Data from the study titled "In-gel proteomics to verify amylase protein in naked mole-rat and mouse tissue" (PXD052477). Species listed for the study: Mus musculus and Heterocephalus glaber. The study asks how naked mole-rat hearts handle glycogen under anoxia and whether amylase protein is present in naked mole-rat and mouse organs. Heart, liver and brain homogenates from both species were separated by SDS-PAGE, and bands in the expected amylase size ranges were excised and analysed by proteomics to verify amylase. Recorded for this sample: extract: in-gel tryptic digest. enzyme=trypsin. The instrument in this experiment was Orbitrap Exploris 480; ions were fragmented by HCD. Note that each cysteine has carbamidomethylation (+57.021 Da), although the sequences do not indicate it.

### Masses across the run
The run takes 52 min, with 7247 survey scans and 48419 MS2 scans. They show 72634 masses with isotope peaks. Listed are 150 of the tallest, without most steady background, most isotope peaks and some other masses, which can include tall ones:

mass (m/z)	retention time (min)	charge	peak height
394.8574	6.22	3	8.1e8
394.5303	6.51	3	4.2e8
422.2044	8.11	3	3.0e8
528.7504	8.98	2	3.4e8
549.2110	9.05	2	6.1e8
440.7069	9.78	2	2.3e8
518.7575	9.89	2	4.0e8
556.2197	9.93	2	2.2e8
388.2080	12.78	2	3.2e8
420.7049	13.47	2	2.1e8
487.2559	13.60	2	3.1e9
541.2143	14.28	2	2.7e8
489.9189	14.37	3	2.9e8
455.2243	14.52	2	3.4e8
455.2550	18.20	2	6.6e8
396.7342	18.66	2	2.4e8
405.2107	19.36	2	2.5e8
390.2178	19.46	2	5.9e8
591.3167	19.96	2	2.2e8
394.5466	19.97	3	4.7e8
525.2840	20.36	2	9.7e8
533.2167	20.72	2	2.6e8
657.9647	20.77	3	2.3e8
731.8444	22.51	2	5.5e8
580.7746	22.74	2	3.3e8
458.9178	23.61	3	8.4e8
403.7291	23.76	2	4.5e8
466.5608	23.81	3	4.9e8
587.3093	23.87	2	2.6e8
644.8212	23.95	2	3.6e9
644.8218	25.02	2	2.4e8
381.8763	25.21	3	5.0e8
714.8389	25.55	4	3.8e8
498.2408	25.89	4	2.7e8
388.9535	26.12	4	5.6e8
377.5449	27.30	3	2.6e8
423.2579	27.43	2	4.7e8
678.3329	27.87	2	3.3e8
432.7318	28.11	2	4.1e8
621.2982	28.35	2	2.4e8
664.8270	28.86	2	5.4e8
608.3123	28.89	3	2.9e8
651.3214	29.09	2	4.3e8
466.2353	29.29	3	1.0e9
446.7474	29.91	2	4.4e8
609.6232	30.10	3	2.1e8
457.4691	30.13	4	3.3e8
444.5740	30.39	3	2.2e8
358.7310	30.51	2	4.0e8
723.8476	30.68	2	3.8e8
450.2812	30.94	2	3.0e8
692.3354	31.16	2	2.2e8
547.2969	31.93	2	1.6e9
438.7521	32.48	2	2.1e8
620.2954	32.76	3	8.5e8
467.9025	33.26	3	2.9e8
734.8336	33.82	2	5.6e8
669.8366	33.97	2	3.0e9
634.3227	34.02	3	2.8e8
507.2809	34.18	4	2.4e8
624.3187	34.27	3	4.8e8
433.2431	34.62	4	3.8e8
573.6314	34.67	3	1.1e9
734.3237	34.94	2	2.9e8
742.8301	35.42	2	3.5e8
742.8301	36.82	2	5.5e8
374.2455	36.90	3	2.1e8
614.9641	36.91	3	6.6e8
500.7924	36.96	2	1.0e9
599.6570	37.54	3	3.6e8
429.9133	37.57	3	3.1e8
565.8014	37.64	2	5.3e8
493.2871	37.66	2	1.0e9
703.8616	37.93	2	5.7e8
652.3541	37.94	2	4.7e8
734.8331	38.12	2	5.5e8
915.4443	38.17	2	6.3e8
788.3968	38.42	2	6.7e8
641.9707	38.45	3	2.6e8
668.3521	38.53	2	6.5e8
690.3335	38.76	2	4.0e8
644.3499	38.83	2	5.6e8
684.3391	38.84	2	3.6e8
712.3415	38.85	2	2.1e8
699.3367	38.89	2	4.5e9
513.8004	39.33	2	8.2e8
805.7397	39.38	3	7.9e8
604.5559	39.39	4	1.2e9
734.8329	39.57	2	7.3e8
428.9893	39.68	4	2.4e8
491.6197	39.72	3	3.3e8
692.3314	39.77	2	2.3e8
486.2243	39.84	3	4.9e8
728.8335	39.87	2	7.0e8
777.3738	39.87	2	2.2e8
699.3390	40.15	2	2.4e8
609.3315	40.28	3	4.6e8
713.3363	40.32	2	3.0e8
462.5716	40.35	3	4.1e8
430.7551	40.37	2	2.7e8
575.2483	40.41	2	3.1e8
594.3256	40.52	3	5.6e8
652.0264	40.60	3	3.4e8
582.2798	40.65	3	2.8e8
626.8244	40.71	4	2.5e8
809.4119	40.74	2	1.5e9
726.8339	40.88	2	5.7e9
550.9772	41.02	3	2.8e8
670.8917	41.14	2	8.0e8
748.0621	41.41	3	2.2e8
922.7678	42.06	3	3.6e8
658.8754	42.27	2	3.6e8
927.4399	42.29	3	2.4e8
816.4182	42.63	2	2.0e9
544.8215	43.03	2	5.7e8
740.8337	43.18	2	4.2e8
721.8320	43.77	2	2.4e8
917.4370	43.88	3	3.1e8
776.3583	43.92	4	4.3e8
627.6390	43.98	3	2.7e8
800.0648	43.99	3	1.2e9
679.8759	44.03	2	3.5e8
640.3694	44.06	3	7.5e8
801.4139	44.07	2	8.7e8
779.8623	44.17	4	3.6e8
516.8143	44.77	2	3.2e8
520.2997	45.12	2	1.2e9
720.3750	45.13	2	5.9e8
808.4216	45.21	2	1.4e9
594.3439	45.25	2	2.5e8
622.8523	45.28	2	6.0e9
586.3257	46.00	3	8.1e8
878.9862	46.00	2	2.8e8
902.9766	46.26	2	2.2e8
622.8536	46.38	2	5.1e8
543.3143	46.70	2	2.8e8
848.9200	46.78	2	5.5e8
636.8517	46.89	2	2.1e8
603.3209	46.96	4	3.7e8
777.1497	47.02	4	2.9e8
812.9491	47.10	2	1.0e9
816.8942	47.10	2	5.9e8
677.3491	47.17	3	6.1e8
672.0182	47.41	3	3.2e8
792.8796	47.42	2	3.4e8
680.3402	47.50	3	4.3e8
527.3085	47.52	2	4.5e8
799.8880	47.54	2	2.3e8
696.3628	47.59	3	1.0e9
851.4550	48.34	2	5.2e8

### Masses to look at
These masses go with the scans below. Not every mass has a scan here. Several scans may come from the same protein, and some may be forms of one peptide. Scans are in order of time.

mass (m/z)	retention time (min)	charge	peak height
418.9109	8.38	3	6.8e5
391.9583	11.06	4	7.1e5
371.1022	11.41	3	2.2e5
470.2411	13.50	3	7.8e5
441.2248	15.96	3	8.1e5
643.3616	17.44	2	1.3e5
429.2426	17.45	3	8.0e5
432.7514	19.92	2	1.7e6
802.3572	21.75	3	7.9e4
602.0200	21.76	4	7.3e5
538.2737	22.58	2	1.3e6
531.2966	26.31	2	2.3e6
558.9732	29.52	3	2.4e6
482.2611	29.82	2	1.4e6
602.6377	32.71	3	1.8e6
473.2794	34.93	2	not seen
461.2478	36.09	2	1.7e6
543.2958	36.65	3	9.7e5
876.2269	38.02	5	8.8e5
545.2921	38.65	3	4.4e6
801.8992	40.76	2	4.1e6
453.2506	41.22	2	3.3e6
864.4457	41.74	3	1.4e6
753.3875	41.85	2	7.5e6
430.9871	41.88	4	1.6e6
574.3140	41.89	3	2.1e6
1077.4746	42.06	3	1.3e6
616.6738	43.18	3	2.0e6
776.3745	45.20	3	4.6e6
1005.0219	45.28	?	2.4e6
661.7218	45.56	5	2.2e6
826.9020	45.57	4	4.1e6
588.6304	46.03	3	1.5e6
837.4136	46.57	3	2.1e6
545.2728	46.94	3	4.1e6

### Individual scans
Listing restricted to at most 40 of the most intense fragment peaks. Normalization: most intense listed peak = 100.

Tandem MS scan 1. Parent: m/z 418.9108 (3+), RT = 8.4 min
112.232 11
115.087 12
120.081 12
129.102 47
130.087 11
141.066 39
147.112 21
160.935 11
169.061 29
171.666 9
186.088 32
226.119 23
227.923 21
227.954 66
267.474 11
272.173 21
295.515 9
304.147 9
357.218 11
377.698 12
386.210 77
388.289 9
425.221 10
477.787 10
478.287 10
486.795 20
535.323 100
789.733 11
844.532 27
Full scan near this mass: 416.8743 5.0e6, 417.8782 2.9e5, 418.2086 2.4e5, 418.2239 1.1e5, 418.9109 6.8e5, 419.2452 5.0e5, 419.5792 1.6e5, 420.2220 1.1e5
Hits: {"ANPQAQKELKK": "95%"}
Source protein: a variant or close relative of Serine/threonine-protein phosphatase 2A 56 kDa regulatory subunit gamma isoform (Ppp2r5c, Q60996, Mus musculus)
Peaks accounted for: 147.112 is y1, 388.289 is y3, 844.532 is y7, 486.795 is y8 2+, 535.323 is y9 2+, 357.218 is y9 3+, 186.088 is b2, 129.102 is y1-H2O, 130.087 is y1-NH3, 477.787 is y8-H2O 2+, 478.287 is y8-NH3 2+, 169.061 is b2-NH3, 425.221 is b8-H2O 2+, 226.119 is PQ internal

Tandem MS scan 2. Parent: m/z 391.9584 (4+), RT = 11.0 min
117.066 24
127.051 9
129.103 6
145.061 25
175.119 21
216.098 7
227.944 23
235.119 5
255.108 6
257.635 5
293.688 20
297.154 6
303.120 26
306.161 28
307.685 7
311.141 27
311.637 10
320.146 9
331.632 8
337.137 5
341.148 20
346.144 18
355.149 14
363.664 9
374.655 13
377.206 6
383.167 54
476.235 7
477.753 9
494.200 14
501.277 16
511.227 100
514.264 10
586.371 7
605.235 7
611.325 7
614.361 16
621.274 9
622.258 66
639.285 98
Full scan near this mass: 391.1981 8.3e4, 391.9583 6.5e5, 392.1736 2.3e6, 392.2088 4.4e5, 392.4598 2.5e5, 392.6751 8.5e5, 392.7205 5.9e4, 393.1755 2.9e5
Hits: {"RKSELPQDPHTEK": "90%"}
Source protein: Serine/threonine-protein phosphatase 2A 56 kDa regulatory subunit gamma isoform (Ppp2r5c, Q60996, Mus musculus)
Peaks accounted for: 377.206 is y3, 514.264 is y4, 257.635 is y4 2+, 611.325 is y5, 306.161 is y5 2+, 476.235 is y8 2+, 501.277 is b4, 614.361 is b5, 307.685 is b5 2+, 477.753 is b8 2+, 129.103 is y1-H2O, 297.154 is y5-H2O 2+, 586.371 is a5

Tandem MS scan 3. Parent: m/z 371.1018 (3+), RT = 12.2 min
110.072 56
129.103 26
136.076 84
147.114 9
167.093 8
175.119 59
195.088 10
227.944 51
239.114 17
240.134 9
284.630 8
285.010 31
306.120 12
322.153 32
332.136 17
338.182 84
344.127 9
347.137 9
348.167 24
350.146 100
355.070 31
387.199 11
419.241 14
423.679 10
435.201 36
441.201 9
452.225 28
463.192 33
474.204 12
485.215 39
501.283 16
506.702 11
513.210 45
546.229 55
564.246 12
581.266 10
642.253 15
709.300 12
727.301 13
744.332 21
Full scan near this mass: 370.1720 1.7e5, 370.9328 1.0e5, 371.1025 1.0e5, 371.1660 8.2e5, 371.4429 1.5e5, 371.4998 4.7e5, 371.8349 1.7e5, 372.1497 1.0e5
Hits: no reliable match

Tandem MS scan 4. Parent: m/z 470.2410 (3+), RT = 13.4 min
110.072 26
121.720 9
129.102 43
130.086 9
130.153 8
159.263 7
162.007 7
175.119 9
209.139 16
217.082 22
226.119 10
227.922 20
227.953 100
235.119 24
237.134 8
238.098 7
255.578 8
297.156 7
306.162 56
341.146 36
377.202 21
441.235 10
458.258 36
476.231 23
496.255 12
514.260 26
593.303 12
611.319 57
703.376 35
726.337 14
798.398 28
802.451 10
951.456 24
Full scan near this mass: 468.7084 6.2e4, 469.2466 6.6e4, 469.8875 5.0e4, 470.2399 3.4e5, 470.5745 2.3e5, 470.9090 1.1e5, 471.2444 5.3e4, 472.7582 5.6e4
Relative to scan 2, this peptide measures about 156.10 Da lighter. Recurring here: that scan's y3, y4, y5, y5 2+ and y8 2+. Moved by the same mass: that scan's b5 to 458.258 (b4 here).
Hits: {"KSELPQDPHTEK": "90%"}
Source protein: Serine/threonine-protein phosphatase 2A 56 kDa regulatory subunit gamma isoform (Ppp2r5c, Q60996, Mus musculus)
Peaks accounted for: 377.202 is y3, 514.260 is y4, 611.319 is y5, 306.162 is y5 2+, 726.337 is y6, 951.456 is y8, 476.231 is y8 2+, 458.258 is b4, 798.398 is b7, 129.102 is y1-H2O, 130.086 is y1-NH3, 496.255 is y4-H2O, 593.303 is y5-H2O, 297.156 is y5-H2O 2+, 441.235 is b4-NH3, 217.082 is SE internal, 226.119 is PQ internal, 235.119 is PH internal, 341.146 is PQD internal, 110.072 is imm(H)

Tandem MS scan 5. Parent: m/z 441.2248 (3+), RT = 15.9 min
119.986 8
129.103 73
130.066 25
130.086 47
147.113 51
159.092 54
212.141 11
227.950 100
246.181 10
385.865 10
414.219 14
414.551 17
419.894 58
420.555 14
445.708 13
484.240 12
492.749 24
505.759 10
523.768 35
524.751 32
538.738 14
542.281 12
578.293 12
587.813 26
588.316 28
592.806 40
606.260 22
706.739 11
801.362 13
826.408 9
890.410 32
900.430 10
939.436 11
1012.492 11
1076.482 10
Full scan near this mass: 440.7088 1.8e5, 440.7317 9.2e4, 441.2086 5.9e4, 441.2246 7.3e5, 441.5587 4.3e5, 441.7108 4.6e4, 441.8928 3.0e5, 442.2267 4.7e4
Hits: {"M[+15.9949]KEREEAWVK": "99%"}
Source protein: Serine/threonine-protein phosphatase 2A 56 kDa regulatory subunit gamma isoform (Ppp2r5c, Q60996, Mus musculus)
Peaks accounted for: 147.113 is y1, 246.181 is y2, 523.768 is y8 2+, 587.813 is y9 2+, 890.410 is b7, 445.708 is b7 2+, 1076.482 is b8, 538.738 is b8 2+, 129.103 is y1-H2O, 130.086 is y1-NH3, 212.141 is b2-CH4SO, 801.362 is b6-H2O, 826.408 is b7-CH4SO, 419.894 is precursor-CH4SO 3+, 159.092 is imm(W), 588.316 is y9 2+ 13C

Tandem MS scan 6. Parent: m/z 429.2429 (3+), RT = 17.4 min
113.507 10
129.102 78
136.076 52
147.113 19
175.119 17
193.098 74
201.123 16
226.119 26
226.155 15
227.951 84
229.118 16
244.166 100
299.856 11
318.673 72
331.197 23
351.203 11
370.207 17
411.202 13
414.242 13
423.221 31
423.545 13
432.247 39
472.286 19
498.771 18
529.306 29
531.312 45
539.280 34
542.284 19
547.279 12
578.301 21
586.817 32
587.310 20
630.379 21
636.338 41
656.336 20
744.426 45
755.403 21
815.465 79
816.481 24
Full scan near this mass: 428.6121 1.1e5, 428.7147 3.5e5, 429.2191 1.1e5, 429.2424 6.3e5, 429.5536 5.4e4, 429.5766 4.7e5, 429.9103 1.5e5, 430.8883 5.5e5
Hits: {"IN[+0.9840]NKANVVTSPK": "98%"}
Source protein: Isoform 4 of Calcium/calmodulin-dependent protein kinase type II subunit delta (Camk2d, Q6PHZ2-5, Mus musculus) (or a close relative)
Peaks accounted for: 147.113 is y1, 244.166 is y2, 331.197 is y3, 432.247 is y4, 531.312 is y5, 630.379 is y6, 744.426 is y7, 815.465 is y8, 472.286 is y9 2+, 529.306 is y10 2+, 586.817 is y11 2+, 229.118 is b2, 656.336 is b6, 755.403 is b7, 129.102 is y1-H2O, 226.155 is y2-H2O, 578.301 is y11-NH3 2+, 201.123 is a2

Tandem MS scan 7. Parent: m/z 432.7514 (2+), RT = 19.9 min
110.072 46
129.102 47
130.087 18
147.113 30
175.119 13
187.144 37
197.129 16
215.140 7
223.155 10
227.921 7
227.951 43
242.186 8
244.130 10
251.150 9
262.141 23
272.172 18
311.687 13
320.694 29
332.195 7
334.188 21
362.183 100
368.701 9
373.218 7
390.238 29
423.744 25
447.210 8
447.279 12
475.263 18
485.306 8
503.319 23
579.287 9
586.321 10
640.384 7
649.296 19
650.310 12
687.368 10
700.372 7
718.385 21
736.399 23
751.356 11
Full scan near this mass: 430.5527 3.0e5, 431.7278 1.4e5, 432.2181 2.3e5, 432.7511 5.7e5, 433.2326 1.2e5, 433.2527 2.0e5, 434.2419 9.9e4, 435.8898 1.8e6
Hits: {"[-17.0265]-QLHLKDK": "99%"}
Source protein: Reticulocalbin-2 (Rcn2, Q8BP92, Mus musculus)
Peaks accounted for: 147.113 is y1, 262.141 is y2, 390.238 is y3, 503.319 is y4, 640.384 is y5, 320.694 is y5 2+, 362.183 is b3, 475.263 is b4, 718.385 is b6, 129.102 is y1-H2O, 130.087 is y1-NH3, 244.130 is y2-H2O, 485.306 is y4-H2O, 311.687 is y5-H2O 2+, 700.372 is b6-H2O, 197.129 is a2, 334.188 is a3, 423.744 is precursor-H2O 2+, 223.155 is LH-CO internal, 242.186 is LK internal, 251.150 is LH internal, 110.072 is imm(H)

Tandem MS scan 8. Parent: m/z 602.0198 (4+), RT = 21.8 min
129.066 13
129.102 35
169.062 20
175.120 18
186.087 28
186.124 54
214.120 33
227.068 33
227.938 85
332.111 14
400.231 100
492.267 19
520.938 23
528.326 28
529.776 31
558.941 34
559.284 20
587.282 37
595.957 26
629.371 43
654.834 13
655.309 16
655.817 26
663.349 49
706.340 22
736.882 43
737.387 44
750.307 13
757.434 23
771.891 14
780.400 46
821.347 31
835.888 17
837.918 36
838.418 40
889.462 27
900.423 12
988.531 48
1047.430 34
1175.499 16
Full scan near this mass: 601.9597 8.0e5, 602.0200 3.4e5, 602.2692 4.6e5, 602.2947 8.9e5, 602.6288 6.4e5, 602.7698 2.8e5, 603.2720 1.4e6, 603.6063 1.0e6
Hits: {"GQAGEYECVTHN[+0.9840]GVNSAPDSRR": "85%"}
Source protein: IgLON family member 5 (Iglon5, Q8HW98, Mus musculus)
Peaks accounted for: 175.120 is y1, 529.776 is y10 2+, 587.282 is y11 2+, 655.817 is y12 2+, 706.340 is y13 2+, 835.888 is y15 2+, 900.423 is y16 2+, 186.087 is b2, 169.062 is b2-NH3

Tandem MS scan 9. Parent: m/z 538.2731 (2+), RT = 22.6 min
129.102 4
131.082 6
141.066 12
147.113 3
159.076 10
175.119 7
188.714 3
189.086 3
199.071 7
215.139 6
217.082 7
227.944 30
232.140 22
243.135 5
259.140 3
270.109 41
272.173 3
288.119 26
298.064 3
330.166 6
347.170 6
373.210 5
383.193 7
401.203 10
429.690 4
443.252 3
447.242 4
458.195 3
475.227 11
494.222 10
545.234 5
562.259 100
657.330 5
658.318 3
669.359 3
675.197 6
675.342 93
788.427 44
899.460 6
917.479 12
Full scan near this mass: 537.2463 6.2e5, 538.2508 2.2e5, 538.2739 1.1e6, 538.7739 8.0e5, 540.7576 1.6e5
Hits: {"ASELLSQDGR": "99%"}
Source protein: Serine/threonine-protein phosphatase 2A 56 kDa regulatory subunit gamma isoform (Ppp2r5c, Q60996, Mus musculus)
Peaks accounted for: 175.119 is y1, 232.140 is y2, 347.170 is y3, 475.227 is y4, 562.259 is y5, 675.342 is y6, 788.427 is y7, 917.479 is y8, 159.076 is b2, 288.119 is b3, 401.203 is b4, 458.195 is y4-NH3, 545.234 is y5-NH3, 657.330 is y6-H2O, 658.318 is y6-NH3, 899.460 is y8-H2O, 141.066 is b2-H2O, 270.109 is b3-H2O, 383.193 is b4-H2O, 131.082 is a2, 373.210 is a4, 189.086 is SE-CO internal, 199.071 is SE-H2O internal, 215.139 is EL-CO internal, 217.082 is SE internal, 243.135 is EL internal, 330.166 is SEL internal, 443.252 is SELL internal

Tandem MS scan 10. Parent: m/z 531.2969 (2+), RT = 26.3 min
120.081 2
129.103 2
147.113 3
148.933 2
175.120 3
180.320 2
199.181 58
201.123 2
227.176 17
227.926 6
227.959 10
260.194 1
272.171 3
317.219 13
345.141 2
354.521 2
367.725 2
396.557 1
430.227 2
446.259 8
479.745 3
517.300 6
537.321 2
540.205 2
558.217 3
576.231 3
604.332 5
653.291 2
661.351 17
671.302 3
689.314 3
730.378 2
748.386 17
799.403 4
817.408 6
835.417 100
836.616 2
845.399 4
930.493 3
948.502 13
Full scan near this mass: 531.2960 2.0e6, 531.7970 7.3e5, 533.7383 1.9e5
Hits: {"LLSSGSAEGLK": "99%"}
Source protein: IgLON family member 5 (Iglon5, Q8HW98, Mus musculus)
Peaks accounted for: 147.113 is y1, 260.194 is y2, 317.219 is y3, 446.259 is y4, 517.300 is y5, 604.332 is y6, 661.351 is y7, 748.386 is y8, 835.417 is y9, 948.502 is y10, 227.176 is b2, 129.103 is y1-H2O, 730.378 is y8-H2O, 817.408 is y9-H2O, 930.493 is y10-H2O, 199.181 is a2, 201.123 is LS internal, 345.141 is GSAE internal

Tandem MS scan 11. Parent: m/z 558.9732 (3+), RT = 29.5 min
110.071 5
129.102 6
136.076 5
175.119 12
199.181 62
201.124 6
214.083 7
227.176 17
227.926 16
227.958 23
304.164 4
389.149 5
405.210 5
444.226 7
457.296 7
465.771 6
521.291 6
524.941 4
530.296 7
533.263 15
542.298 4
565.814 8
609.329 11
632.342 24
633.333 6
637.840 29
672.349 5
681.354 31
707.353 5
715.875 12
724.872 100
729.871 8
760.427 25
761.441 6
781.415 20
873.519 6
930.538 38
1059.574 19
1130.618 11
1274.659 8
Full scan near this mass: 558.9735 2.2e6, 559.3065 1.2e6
Relative to scan 10, the neutral mass is about 613.32 Da heavier. Shared peaks include scan 10's b2. Shifted by that mass: that scan's y1 to 760.427 (y6 here), y2 to 873.519 (y7 here), y3 to 930.538 (y8 here), y4 to 1059.574 (y9 here), y5 to 1130.618 (y10 here).
Hits: {"LLSSGSAEGLKVQTER": "99%"}
Source protein: IgLON family member 5 (Iglon5, Q8HW98, Mus musculus)
Peaks accounted for: 175.119 is y1, 304.164 is y2, 405.210 is y3, 533.263 is y4, 632.342 is y5, 760.427 is y6, 873.519 is y7, 930.538 is y8, 465.771 is y8 2+, 1059.574 is y9, 530.296 is y9 2+, 1130.618 is y10, 565.814 is y10 2+, 609.329 is y11 2+, 1274.659 is y12, 637.840 is y12 2+, 681.354 is y13 2+, 724.872 is y14 2+, 781.415 is y15 2+, 227.176 is b2, 521.291 is y9-H2O 2+, 672.349 is y13-H2O 2+, 715.875 is y14-H2O 2+, 199.181 is a2, 201.124 is LS internal

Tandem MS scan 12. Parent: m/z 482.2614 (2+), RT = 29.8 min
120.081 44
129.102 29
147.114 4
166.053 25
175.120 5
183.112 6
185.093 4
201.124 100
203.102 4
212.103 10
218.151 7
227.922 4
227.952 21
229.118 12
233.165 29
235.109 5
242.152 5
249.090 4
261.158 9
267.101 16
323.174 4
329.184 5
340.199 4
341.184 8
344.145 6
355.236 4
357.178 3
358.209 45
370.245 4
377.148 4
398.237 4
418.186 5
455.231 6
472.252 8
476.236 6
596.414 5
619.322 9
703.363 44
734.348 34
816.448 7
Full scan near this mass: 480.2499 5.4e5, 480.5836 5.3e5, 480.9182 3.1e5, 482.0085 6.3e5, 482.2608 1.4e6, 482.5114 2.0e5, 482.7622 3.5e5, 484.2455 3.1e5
Hits: {"FLGAVEEAK": "99%"}
Source protein: Alpha-aminoadipic semialdehyde dehydrogenase (ALDH7A1, G5BHU2, Heterocephalus glaber)
Peaks accounted for: 147.114 is y1, 218.151 is y2, 476.236 is y4, 703.363 is y7, 816.448 is y8, 261.158 is b2, 129.102 is y1-H2O, 201.124 is y2-NH3, 329.184 is y3-H2O, 233.165 is a2, 242.152 is LGA internal, 357.178 is GAVE internal, 120.081 is imm(F)
Probably mixed in: DLDFNPNK (2+), giving 229.118 is b2, 344.145 is b3, 358.209 is y3, 472.252 is y4, 619.322 is y5, 734.348 is y6

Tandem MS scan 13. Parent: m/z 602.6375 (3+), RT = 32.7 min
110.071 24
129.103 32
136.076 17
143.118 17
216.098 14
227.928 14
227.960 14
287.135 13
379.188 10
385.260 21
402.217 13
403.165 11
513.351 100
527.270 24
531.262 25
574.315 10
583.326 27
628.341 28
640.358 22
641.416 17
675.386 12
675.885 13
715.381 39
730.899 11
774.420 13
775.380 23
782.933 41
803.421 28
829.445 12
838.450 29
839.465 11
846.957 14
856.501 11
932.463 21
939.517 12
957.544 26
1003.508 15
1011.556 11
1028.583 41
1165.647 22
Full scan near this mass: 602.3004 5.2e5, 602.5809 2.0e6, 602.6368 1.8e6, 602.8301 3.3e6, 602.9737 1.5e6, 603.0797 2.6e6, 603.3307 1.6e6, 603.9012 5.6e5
Hits: {"RAALSEM[+15.9949]VEYITHNR": "90%"}
Source protein: Serine/threonine-protein phosphatase 2A 56 kDa regulatory subunit gamma isoform (Ppp2r5c, Q60996, Mus musculus)
Peaks accounted for: 527.270 is y4, 640.358 is y5, 803.421 is y6, 402.217 is y6 2+, 932.463 is y7, 628.341 is b6, 775.380 is b7, 1003.508 is b9, 379.188 is b7-H2O 2+, 110.071 is imm(H), 136.076 is imm(Y)
Probably mixed in: KAAMEALQSQALHATSQQPLRK (4+), giving 513.351 is y4, 531.262 is b5, 641.416 is y5, 715.381 is b7, 856.501 is y7, 1165.647 is y10

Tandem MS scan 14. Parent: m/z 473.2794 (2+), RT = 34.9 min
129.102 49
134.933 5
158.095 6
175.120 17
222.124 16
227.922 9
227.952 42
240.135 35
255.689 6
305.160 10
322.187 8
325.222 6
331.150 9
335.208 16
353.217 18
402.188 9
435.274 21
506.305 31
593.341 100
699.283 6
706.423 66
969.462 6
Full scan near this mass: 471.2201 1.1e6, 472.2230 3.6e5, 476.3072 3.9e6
Hits: {"[-17.0265]-QKLYALAR": "65%"}
Source protein: Cilia- and flagella-associated protein 95 (Cfap95, Q9CQC3, Mus musculus), if the peptide is right
Peaks accounted for: 175.120 is y1, 593.341 is y5, 706.423 is y6, 240.135 is b2, 353.217 is b3, 158.095 is y1-NH3, 222.124 is b2-H2O, 335.208 is b3-H2O, 325.222 is a3

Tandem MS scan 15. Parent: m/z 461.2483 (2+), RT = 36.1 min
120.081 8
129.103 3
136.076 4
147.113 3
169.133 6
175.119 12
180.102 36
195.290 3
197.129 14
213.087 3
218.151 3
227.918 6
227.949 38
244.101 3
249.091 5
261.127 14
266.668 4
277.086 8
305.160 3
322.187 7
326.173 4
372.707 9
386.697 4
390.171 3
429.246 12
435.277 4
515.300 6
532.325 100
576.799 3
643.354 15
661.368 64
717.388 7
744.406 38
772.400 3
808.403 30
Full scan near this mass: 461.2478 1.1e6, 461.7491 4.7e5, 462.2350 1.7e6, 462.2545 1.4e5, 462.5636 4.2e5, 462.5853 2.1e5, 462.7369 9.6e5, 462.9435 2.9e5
Hits: {"IM[+15.9949]EPLFR": "99%"}
Source protein: Serine/threonine-protein phosphatase 2A 56 kDa regulatory subunit gamma isoform (Ppp2r5c, Q60996, Mus musculus)
Peaks accounted for: 175.119 is y1, 322.187 is y2, 435.277 is y3, 532.325 is y4, 266.668 is y4 2+, 661.368 is y5, 808.403 is y6, 261.127 is b2, 390.171 is b3, 305.160 is y2-NH3, 515.300 is y4-NH3, 643.354 is y5-H2O, 744.406 is y6-CH4SO, 197.129 is b2-CH4SO, 326.173 is b3-CH4SO, 429.246 is precursor-CH4SO 2+, 249.091 is M[+15.9949]E-CO internal, 277.086 is M[+15.9949]E internal, 120.081 is imm(F)

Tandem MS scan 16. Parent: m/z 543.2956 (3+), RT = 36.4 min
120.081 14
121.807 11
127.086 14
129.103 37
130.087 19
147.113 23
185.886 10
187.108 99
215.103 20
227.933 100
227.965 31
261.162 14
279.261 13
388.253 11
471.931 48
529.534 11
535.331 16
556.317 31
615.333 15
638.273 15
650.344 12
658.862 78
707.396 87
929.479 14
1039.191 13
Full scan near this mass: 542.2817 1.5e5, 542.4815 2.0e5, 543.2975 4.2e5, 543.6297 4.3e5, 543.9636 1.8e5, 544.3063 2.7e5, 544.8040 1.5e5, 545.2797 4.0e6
Hits: {"DVPPADQEKLFIQK": "90%"}
Source protein: Serine/threonine-protein phosphatase 2A 56 kDa regulatory subunit gamma isoform (Ppp2r5c, Q60996, Mus musculus)
Peaks accounted for: 147.113 is y1, 388.253 is y3, 535.331 is y4, 658.862 is y11 2+, 707.396 is y12 2+, 471.931 is y12 3+, 215.103 is b2, 129.103 is y1-H2O, 130.087 is y1-NH3, 650.344 is y11-NH3 2+, 187.108 is a2, 261.162 is LF internal, 120.081 is imm(F)

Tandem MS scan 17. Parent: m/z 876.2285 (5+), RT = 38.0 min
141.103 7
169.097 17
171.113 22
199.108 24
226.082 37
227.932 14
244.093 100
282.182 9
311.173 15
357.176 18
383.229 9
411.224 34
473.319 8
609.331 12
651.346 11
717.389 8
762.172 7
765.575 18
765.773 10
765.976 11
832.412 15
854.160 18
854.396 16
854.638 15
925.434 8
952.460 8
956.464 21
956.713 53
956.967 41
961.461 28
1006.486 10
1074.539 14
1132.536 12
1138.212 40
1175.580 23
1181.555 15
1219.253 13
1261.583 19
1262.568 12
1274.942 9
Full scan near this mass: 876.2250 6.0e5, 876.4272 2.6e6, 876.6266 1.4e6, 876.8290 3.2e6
Hits: {"ENIPTPALEPQTTVIHNPDGNKESTESSNTTIEDEDVKAR": "90%"}
Source protein: Isoform 4 of Calcium/calmodulin-dependent protein kinase type II subunit delta (Camk2d, Q6PHZ2-5, Mus musculus)
Peaks accounted for: 473.319 is y4, 717.389 is y6, 832.412 is y7, 961.461 is y8, 1074.539 is y9, 1175.580 is y10, 1261.583 is y23 2+, 1138.212 is y31 3+, 1274.942 is y35 3+, 244.093 is b2, 357.176 is b3, 226.082 is b2-H2O, 141.103 is PA-CO internal, 169.097 is PA internal, 171.113 is PT-CO internal, 199.108 is PT internal, 282.182 is PAL internal, 383.229 is TPAL internal, 411.224 is PALE internal

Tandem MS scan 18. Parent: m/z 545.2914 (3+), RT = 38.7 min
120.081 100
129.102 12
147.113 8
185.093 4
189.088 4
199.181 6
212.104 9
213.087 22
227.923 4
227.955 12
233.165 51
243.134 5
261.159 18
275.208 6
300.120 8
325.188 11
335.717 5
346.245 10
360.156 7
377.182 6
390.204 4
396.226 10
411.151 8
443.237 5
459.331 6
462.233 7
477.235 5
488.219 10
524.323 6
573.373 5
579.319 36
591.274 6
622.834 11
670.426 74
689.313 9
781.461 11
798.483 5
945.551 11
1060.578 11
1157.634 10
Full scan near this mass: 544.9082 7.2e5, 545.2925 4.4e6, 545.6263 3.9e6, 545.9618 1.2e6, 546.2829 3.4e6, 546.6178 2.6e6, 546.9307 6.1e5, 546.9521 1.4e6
Hits: {"FLESPDFQPNIAKK": "99%"}
Source protein: Serine/threonine-protein phosphatase 2A 56 kDa regulatory subunit gamma isoform (Ppp2r5c, Q60996, Mus musculus)
Peaks accounted for: 147.113 is y1, 275.208 is y2, 346.245 is y3, 459.331 is y4, 573.373 is y5, 670.426 is y6, 335.717 is y6 2+, 798.483 is y7, 945.551 is y8, 1060.578 is y9, 1157.634 is y10, 579.319 is y10 2+, 622.834 is y11 2+, 261.159 is b2, 390.204 is b3, 477.235 is b4, 689.313 is b6, 129.102 is y1-H2O, 781.461 is y7-NH3, 233.165 is a2, 185.093 is SP internal, 212.104 is PN internal, 213.087 is PD internal, 243.134 is LE internal, 300.120 is SPD internal, 325.188 is PNI internal, 360.156 is PDF internal, 396.226 is PNIA internal, 524.323 is PNIAK internal, 120.081 is imm(F)

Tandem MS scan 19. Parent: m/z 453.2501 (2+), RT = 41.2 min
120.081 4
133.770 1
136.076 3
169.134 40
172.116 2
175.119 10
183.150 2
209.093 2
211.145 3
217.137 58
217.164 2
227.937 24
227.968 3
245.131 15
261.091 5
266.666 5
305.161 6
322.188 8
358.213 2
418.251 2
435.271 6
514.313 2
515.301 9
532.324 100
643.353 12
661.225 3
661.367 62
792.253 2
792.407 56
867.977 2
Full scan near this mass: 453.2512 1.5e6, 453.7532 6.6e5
Against scan 15, this peptide measures about 16.00 Da lighter. Shared peaks include scan 15's y1, y2, y3, y4, y4 2+ and y5. Moved by the same mass: scan 15's b2 to 245.131, y6 to 792.407.
Hits: {"IMEPLFR": "99%"}
Source protein: Serine/threonine-protein phosphatase 2A 56 kDa regulatory subunit gamma isoform (Ppp2r5c, Q60996, Mus musculus)
Peaks accounted for: 175.119 is y1, 322.188 is y2, 435.271 is y3, 532.324 is y4, 266.666 is y4 2+, 661.367 is y5, 792.407 is y6, 245.131 is b2, 305.161 is y2-NH3, 514.313 is y4-H2O, 515.301 is y4-NH3, 643.353 is y5-H2O, 217.137 is a2, 183.150 is PL-CO internal, 211.145 is PL internal, 261.091 is ME internal, 358.213 is PLF internal, 120.081 is imm(F)

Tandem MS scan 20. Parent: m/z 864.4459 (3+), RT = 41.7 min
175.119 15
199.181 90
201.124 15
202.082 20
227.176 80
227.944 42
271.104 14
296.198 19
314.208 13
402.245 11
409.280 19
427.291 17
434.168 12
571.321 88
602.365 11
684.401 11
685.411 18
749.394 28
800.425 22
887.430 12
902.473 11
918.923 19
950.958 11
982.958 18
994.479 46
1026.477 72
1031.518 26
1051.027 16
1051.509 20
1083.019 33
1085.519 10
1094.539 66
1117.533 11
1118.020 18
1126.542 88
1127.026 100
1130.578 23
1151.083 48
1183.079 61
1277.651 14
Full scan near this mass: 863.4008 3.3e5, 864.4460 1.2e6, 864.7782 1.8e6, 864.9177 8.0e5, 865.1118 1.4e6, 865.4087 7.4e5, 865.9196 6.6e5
Hits: {"LLISLSQGNRDESTNVDM[+15.9949]SLVQR": "90%"}
Source protein: Annexin A11 (Anxa11, P97384, Mus musculus)
Peaks accounted for: 175.119 is y1, 402.245 is y3, 602.365 is y5, 749.394 is y6, 918.923 is y16 2+, 982.958 is y17 2+, 1026.477 is y18 2+, 1083.019 is y19 2+, 1126.542 is y20 2+, 1183.079 is y21 2+, 227.176 is b2, 427.291 is b4, 800.425 is y7-CH4SO, 950.958 is y17-CH4SO 2+, 994.479 is y18-CH4SO 2+, 1094.539 is y20-CH4SO 2+, 1117.533 is y20-H2O 2+, 1118.020 is y20-NH3 2+, 1151.083 is y21-CH4SO 2+, 409.280 is b4-H2O, 199.181 is a2, 201.124 is IS internal, 296.198 is LIS-H2O internal, 314.208 is LIS internal

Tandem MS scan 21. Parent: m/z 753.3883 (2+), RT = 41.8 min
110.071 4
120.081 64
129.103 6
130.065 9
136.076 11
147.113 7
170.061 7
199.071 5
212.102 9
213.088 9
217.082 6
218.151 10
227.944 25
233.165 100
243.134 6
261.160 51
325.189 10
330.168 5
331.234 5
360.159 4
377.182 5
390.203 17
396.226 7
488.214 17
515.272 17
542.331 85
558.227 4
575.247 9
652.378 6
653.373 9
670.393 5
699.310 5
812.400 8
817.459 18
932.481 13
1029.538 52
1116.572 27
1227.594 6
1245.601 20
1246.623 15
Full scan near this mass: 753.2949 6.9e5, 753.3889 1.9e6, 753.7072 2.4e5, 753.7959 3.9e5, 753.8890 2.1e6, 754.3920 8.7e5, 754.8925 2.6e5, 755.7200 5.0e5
Compared with scan 18, this peptide measures about 128.09 Da lighter. Shared peaks include that scan's b2, b3 and y1. Shifted by that mass: scan 18's y3 to 218.151 (y2 here), y4 to 331.234 (y3 here), y6 to 542.331 (y5 here), y7 to 670.393 (y6 here), y8 to 817.459 (y7 here).
Hits: {"FLESPDFQPNIAK": "99%"}
Source protein: Serine/threonine-protein phosphatase 2A 56 kDa regulatory subunit gamma isoform (Ppp2r5c, Q60996, Mus musculus)
Peaks accounted for: 147.113 is y1, 218.151 is y2, 331.234 is y3, 542.331 is y5, 670.393 is y6, 817.459 is y7, 932.481 is y8, 1029.538 is y9, 515.272 is y9 2+, 1116.572 is y10, 261.160 is b2, 390.203 is b3, 129.103 is y1-H2O, 1227.594 is y11-H2O, 233.165 is a2, 199.071 is ES-H2O internal, 212.102 is PN internal, 213.088 is PD internal, 217.082 is ES internal, 243.134 is LE internal, 325.189 is PNI internal, 330.168 is LES internal, 360.159 is PDF internal, 396.226 is PNIA internal, 488.214 is PDFQ internal, 699.310 is PDFQPN internal, 120.081 is imm(F)

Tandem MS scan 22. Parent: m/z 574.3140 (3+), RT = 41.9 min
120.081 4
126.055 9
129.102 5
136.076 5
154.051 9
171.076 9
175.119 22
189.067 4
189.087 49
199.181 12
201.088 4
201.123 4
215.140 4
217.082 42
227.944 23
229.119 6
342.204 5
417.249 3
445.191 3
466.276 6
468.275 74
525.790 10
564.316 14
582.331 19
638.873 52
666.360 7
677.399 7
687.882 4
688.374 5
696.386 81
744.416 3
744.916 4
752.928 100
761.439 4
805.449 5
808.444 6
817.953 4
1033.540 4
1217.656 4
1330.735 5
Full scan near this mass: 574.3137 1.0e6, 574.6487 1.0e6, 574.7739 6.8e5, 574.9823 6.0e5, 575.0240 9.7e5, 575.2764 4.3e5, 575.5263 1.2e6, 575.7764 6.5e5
Hits: {"SELDLLDIRAEYKR": "99%"}
Source protein: Annexin A11 (Anxa11, P97384, Mus musculus)
Peaks accounted for: 175.119 is y1, 466.276 is y3, 666.360 is y5, 468.275 is y7 2+, 525.790 is y8 2+, 582.331 is y9 2+, 638.873 is y10 2+, 696.386 is y11 2+, 752.928 is y12 2+, 217.082 is b2, 445.191 is b4, 1033.540 is y8-NH3, 744.416 is y12-NH3 2+, 808.444 is y13-H2O 2+, 189.087 is a2, 201.088 is AE internal, 201.123 is LD-CO internal, 229.119 is LD internal, 342.204 is LDL internal, 136.076 is imm(Y), 744.916 is y12-NH3 2+ 13C

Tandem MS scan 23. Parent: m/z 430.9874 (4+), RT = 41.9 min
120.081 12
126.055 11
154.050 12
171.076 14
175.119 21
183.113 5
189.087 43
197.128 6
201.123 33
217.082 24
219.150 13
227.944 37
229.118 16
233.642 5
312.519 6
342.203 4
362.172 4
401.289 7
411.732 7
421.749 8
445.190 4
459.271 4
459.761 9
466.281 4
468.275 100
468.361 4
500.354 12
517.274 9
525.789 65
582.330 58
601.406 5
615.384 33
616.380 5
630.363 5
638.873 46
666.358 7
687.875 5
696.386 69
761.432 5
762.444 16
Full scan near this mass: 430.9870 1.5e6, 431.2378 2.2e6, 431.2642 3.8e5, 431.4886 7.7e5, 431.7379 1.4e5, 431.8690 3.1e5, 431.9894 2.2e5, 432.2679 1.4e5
Same neutral mass as scan 22, in a different charge state and at about the same time. Recurring here: that scan's y1, y3, y5, y7 2+, y8 2+, y9 2+, y10 2+ and y11 2+.
Hits: {"SELDLLDIRAEYKR": "99%"}
Source protein: Annexin A11 (Anxa11, P97384, Mus musculus)
Peaks accounted for: 175.119 is y1, 466.281 is y3, 233.642 is y3 2+, 666.358 is y5, 411.732 is y6 2+, 468.275 is y7 2+, 312.519 is y7 3+, 525.789 is y8 2+, 582.330 is y9 2+, 638.873 is y10 2+, 696.386 is y11 2+, 217.082 is b2, 445.190 is b4, 459.271 is y7-H2O 2+, 459.761 is y7-NH3 2+, 517.274 is y8-NH3 2+, 630.363 is y10-NH3 2+, 687.875 is y11-NH3 2+, 189.087 is a2, 201.123 is LD-CO internal, 229.118 is LD internal, 342.203 is LDL internal
Probably mixed in: VFDVIIR (2+), giving 362.172 is b3, 401.289 is y3, 500.354 is y4, 615.384 is y5

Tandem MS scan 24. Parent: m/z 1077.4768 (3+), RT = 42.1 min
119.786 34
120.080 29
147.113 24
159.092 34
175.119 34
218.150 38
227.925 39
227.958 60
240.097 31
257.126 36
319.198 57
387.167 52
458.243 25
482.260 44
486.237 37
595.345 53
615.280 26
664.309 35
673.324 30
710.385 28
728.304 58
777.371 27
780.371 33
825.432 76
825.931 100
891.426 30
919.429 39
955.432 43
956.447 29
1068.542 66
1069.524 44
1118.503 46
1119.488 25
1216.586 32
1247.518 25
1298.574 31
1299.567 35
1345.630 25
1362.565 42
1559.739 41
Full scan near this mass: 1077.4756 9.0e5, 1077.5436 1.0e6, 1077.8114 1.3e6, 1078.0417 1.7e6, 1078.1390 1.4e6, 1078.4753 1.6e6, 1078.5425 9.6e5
Hits: {"QQFVEYDKNSDGAVTWDEYNIQM[+15.9949]YDR": "90%"}
Source protein: Reticulocalbin-2 (Rcn2, Q8BP92, Mus musculus)
Peaks accounted for: 175.119 is y1, 728.304 is y5, 955.432 is y7, 1118.503 is y8, 1362.565 is y10, 257.126 is b2, 664.309 is y5-CH4SO, 1298.574 is y10-CH4SO, 240.097 is b2-NH3, 387.167 is b3-NH3, 486.237 is b4-NH3, 615.280 is b5-NH3, 458.243 is AVTW internal, 120.080 is imm(F), 159.092 is imm(W), 1299.567 is y10-CH4SO 13C

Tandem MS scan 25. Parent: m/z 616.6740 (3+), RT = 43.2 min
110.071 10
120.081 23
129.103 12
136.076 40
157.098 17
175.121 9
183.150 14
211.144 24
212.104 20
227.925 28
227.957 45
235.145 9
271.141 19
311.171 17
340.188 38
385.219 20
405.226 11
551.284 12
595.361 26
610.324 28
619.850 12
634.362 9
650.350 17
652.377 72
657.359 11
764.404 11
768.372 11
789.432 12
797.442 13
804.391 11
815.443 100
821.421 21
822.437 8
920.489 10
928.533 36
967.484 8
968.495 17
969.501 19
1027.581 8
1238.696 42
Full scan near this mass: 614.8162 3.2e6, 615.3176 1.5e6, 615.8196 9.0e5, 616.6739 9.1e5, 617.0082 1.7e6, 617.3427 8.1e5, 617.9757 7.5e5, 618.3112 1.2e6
Hits: {"VGNPLEPNVLYGPLHTK": "99%"}
Source protein: Alpha-aminoadipic semialdehyde dehydrogenase (ALDH7A1, G5BHU2, Heterocephalus glaber)
Peaks accounted for: 385.219 is y3, 595.361 is y5, 652.377 is y6, 815.443 is y7, 928.533 is y8, 1027.581 is y9, 1238.696 is y11, 619.850 is y11 2+, 789.432 is y14 2+, 157.098 is b2, 271.141 is b3, 610.324 is b6, 821.421 is b8, 920.489 is b9, 634.362 is y6-H2O, 797.442 is y7-H2O, 804.391 is b8-NH3, 129.103 is a2, 183.150 is PL-CO internal, 211.144 is PL internal, 212.104 is NP internal, 311.171 is PNV internal, 340.188 is PLE internal, 405.226 is GPLH internal, 551.284 is PLEPN internal, 650.350 is PLEPNV internal, 110.071 is imm(H), 136.076 is imm(Y)

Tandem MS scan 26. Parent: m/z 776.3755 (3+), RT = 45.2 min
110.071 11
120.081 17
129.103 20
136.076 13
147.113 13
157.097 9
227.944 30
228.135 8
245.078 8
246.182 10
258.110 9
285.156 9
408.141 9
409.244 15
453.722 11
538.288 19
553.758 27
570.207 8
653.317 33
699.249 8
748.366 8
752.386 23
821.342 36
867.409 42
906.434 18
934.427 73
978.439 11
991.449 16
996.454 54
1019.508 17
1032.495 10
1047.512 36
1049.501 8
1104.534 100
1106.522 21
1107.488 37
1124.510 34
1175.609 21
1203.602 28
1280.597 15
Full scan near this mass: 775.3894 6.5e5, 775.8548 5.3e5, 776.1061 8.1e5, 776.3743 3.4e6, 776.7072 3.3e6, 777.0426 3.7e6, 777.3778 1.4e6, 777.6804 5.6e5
Hits: {"ADYDREALLGVQEDVDEYVK": "99%"}
Source protein: Reticulocalbin-2 (Rcn2, Q8BP92, Mus musculus)
Peaks accounted for: 147.113 is y1, 246.182 is y2, 409.244 is y3, 538.288 is y4, 653.317 is y5, 752.386 is y6, 867.409 is y7, 996.454 is y8, 1124.510 is y9, 1280.597 is y11, 821.342 is b7, 934.427 is b8, 1047.512 is b9, 1104.534 is b10, 1203.602 is b11, 129.103 is y1-H2O, 978.439 is y8-H2O, 1107.488 is y9-NH3, 553.758 is y9-H2O 2+, 906.434 is a8, 1175.609 is a11, 157.097 is GV internal, 228.135 is VQ internal, 245.078 is ED internal, 258.110 is QE internal, 285.156 is GVQ internal, 408.141 is DEY internal, 136.076 is imm(Y)

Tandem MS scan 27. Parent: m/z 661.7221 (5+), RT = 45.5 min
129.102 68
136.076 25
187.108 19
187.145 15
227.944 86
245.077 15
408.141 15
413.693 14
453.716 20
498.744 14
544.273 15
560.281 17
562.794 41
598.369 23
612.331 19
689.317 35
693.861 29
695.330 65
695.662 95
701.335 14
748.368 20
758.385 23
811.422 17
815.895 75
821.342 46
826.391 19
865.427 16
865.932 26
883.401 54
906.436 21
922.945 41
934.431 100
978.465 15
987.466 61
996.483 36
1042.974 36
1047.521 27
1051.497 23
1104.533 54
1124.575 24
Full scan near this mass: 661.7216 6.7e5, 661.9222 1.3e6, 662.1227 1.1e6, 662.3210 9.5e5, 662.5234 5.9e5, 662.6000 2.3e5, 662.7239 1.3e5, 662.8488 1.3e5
Against scan 26, this peptide measures about 977.47 Da heavier. The peaks in common include scan 26's b7, b8, b9 and b10. Shifted by that mass: scan 26's y1 to 1124.575 (y9 here).
Hits: {"ADYDREALLGVQEDVDEYVKLGHEEQQR": "99%"}
Source protein: Reticulocalbin-2 (Rcn2, Q8BP92, Mus musculus)
Peaks accounted for: 560.281 is y4, 689.317 is y5, 826.391 is y6, 413.693 is y6 2+, 883.401 is y7, 996.483 is y8, 498.744 is y8 2+, 1124.575 is y9, 562.794 is y9 2+, 612.331 is y10 2+, 693.861 is y11 2+, 758.385 is y12 2+, 815.895 is y13 2+, 544.273 is y13 3+, 865.427 is y14 2+, 922.945 is y15 2+, 987.466 is y16 2+, 1051.497 is y17 2+, 701.335 is y17 3+, 821.342 is b7, 934.431 is b8, 1047.521 is b9, 1104.533 is b10, 978.465 is y8-H2O, 1042.974 is y17-NH3 2+, 906.436 is a8, 245.077 is ED internal, 408.141 is DEY internal, 136.076 is imm(Y), 865.932 is y14 2+ 13C

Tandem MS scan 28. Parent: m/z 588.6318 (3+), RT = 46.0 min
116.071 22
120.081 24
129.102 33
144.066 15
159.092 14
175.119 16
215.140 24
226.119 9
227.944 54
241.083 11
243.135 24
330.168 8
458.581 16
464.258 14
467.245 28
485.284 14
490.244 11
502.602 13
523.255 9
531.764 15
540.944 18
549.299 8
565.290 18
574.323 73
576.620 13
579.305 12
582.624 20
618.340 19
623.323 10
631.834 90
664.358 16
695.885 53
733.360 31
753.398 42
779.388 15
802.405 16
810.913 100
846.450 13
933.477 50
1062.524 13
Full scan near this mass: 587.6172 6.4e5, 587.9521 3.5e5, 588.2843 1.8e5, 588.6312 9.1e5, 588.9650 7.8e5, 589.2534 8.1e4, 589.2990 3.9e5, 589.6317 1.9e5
Hits: {"[+42.0106]-TDDKDVLRDVWFGR": "99%"}
Source protein: Autophagy protein 5 (Atg5, Q99J83, Mus musculus)
Peaks accounted for: 175.119 is y1, 565.290 is y4, 664.358 is y5, 779.388 is y6, 574.323 is y9 2+, 631.834 is y10 2+, 695.885 is y11 2+, 464.258 is y11 3+, 753.398 is y12 2+, 502.602 is y12 3+, 810.913 is y13 2+, 540.944 is y13 3+, 144.066 is b1, 623.323 is y10-NH3 2+, 802.405 is y13-NH3 2+, 241.083 is b2-H2O, 116.071 is a1, 582.624 is precursor-H2O 3+, 490.244 is VWFG internal, 120.081 is imm(F), 159.092 is imm(W)

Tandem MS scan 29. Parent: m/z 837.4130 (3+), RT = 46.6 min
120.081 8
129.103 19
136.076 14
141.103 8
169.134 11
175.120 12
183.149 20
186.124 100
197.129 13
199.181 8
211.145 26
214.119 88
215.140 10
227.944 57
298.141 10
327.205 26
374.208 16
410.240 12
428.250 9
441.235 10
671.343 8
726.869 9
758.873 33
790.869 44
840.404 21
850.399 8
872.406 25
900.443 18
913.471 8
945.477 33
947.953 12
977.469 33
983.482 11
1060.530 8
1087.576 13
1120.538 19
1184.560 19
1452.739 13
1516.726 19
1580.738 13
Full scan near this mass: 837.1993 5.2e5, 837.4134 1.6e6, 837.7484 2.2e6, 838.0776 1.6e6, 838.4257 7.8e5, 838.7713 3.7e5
Hits: {"NVITEPIYPEAVHM[+15.9949]FAVNM[+15.9949]FR": "90%"}
Source protein: Serine/threonine-protein phosphatase 2A 56 kDa regulatory subunit gamma isoform (Ppp2r5c, Q60996, Mus musculus)
Peaks accounted for: 175.120 is y1, 900.443 is y7, 1580.738 is y13, 790.869 is y13 2+, 872.406 is y14 2+, 977.469 is y16 2+, 214.119 is b2, 327.205 is b3, 428.250 is b4, 983.482 is y8-CH4SO, 1120.538 is y9-CH4SO, 758.873 is y13-CH4SO 2+, 840.404 is y14-CH4SO 2+, 945.477 is y16-CH4SO 2+, 410.240 is b4-H2O, 913.471 is b8-NH3, 186.124 is a2, 183.149 is PI-CO internal, 197.129 is IT-H2O internal, 211.145 is PI internal, 215.140 is IT internal, 298.141 is PEA internal, 374.208 is PIY internal, 441.235 is ITEP internal, 671.343 is PIYPEA internal, 120.081 is imm(F), 136.076 is imm(Y)

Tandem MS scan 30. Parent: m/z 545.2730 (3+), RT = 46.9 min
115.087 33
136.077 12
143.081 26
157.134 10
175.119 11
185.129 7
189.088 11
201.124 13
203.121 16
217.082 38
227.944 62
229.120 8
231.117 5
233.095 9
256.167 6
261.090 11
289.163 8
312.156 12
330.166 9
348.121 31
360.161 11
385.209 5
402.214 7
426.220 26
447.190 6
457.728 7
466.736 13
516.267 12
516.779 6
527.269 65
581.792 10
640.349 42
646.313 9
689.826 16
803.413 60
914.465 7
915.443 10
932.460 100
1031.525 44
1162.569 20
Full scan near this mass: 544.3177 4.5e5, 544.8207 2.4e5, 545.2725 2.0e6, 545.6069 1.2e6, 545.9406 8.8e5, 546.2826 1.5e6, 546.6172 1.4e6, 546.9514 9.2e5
Relative to scan 13, this peptide measures about 172.09 Da lighter. Shared peaks include scan 13's y4, y5, y6, y6 2+ and y7.
Hits: {"AALSEMVEYITHNR": "99%"}
Source protein: Serine/threonine-protein phosphatase 2A 56 kDa regulatory subunit gamma isoform (Ppp2r5c, Q60996, Mus musculus)
Peaks accounted for: 175.119 is y1, 289.163 is y2, 426.220 is y3, 527.269 is y4, 640.349 is y5, 803.413 is y6, 402.214 is y6 2+, 932.460 is y7, 466.736 is y7 2+, 1031.525 is y8, 516.267 is y8 2+, 1162.569 is y9, 581.792 is y9 2+, 646.313 is y10 2+, 689.826 is y11 2+, 143.081 is b2, 256.167 is b3, 914.465 is y7-H2O, 915.443 is y7-NH3, 457.728 is y7-H2O 2+, 115.087 is a2, 157.134 is AL-CO internal, 185.129 is AL internal, 189.088 is SE-CO internal, 201.124 is LS internal, 203.121 is MV-CO internal, 217.082 is SE internal, 229.120 is VE internal, 231.117 is MV internal, 233.095 is EM-CO internal, 261.090 is EM internal, 312.156 is LSE-H2O internal, 330.166 is LSE internal, 348.121 is SEM internal, 360.161 is EMV internal, 447.190 is SEMV internal, 136.077 is imm(Y)

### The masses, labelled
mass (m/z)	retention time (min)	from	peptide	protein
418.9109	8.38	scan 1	ANPQAQKELKK	a variant or close relative of Ppp2r5c
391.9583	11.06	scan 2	RKSELPQDPHTEK	Ppp2r5c
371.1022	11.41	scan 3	unassigned	-
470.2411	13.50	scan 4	KSELPQDPHTEK	Ppp2r5c
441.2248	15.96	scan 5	M[+15.9949]KEREEAWVK	Ppp2r5c
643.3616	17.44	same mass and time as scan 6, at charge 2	IN[+0.9840]NKANVVTSPK	Camk2d (or a close relative)
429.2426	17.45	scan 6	IN[+0.9840]NKANVVTSPK	Camk2d (or a close relative)
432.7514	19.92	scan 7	[-17.0265]-QLHLKDK	Rcn2
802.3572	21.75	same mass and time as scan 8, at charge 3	GQAGEYECVTHN[+0.9840]GVNSAPDSRR	Iglon5
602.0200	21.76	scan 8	GQAGEYECVTHN[+0.9840]GVNSAPDSRR	Iglon5
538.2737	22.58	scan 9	ASELLSQDGR	Ppp2r5c
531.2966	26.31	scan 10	LLSSGSAEGLK	Iglon5
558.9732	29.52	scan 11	LLSSGSAEGLKVQTER	Iglon5
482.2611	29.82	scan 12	FLGAVEEAK	ALDH7A1
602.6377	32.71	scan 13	RAALSEM[+15.9949]VEYITHNR	Ppp2r5c
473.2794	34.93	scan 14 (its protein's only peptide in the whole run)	[-17.0265]-QKLYALAR (uncertain)	Cfap95, if the peptide is right (rests on one peptide)
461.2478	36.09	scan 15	IM[+15.9949]EPLFR	Ppp2r5c
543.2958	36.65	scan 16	DVPPADQEKLFIQK	Ppp2r5c
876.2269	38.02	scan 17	ENIPTPALEPQTTVIHNPDGNKESTESSNTTIEDEDVKAR	Camk2d
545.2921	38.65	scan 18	FLESPDFQPNIAKK	Ppp2r5c
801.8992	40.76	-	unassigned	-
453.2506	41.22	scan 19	IMEPLFR	Ppp2r5c
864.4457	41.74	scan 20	LLISLSQGNRDESTNVDM[+15.9949]SLVQR	Anxa11
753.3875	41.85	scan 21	FLESPDFQPNIAK	Ppp2r5c
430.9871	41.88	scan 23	SELDLLDIRAEYKR	Anxa11
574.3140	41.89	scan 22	SELDLLDIRAEYKR	Anxa11
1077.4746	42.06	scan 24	QQFVEYDKNSDGAVTWDEYNIQM[+15.9949]YDR	Rcn2
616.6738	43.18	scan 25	VGNPLEPNVLYGPLHTK	ALDH7A1
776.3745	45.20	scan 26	ADYDREALLGVQEDVDEYVK	Rcn2
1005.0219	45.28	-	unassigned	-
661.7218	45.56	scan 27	ADYDREALLGVQEDVDEYVKLGHEEQQR	Rcn2
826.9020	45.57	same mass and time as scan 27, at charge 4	ADYDREALLGVQEDVDEYVKLGHEEQQR	Rcn2
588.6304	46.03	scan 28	[+42.0106]-TDDKDVLRDVWFGR	Atg5
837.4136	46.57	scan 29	NVITEPIYPEAVHM[+15.9949]FAVNM[+15.9949]FR	Ppp2r5c
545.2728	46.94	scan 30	AALSEMVEYITHNR	Ppp2r5c

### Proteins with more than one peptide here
- Scans 1, 2, 4, 5, 9, 13, 15, 16, 18, 19, 21, 29 and 30: 12 peptides of Serine/threonine-protein phosphatase 2A 56 kDa regulatory subunit gamma isoform (Ppp2r5c, Q60996, Mus musculus) or of its close relatives.
- Scans 6 and 17: 2 peptides of Isoform 4 of Calcium/calmodulin-dependent protein kinase type II subunit delta (Camk2d, Q6PHZ2-5, Mus musculus). These scans cover residues 329-380 of its 512 residues. 1 of the peptides could also come from a close relative.
- Scans 7, 24, 26 and 27: 4 peptides of Reticulocalbin-2 (Rcn2, Q8BP92, Mus musculus). These scans cover residues 40-67, 107-132 and 152-158 of its 320 residues.
- Scans 8, 10 and 11: 3 peptides of IgLON family member 5 (Iglon5, Q8HW98, Mus musculus). These scans cover residues 188-209 and 256-271 of its 336 residues.
- Scans 12 and 25: 2 peptides of Alpha-aminoadipic semialdehyde dehydrogenase (ALDH7A1, G5BHU2, Heterocephalus glaber). These scans cover residues 359-375 and 381-389 of its 539 residues.
- Scans 20, 22 and 23: 2 peptides of Annexin A11 (Anxa11, P97384, Mus musculus). These scans cover residues 335-357 and 460-473 of its 503 residues.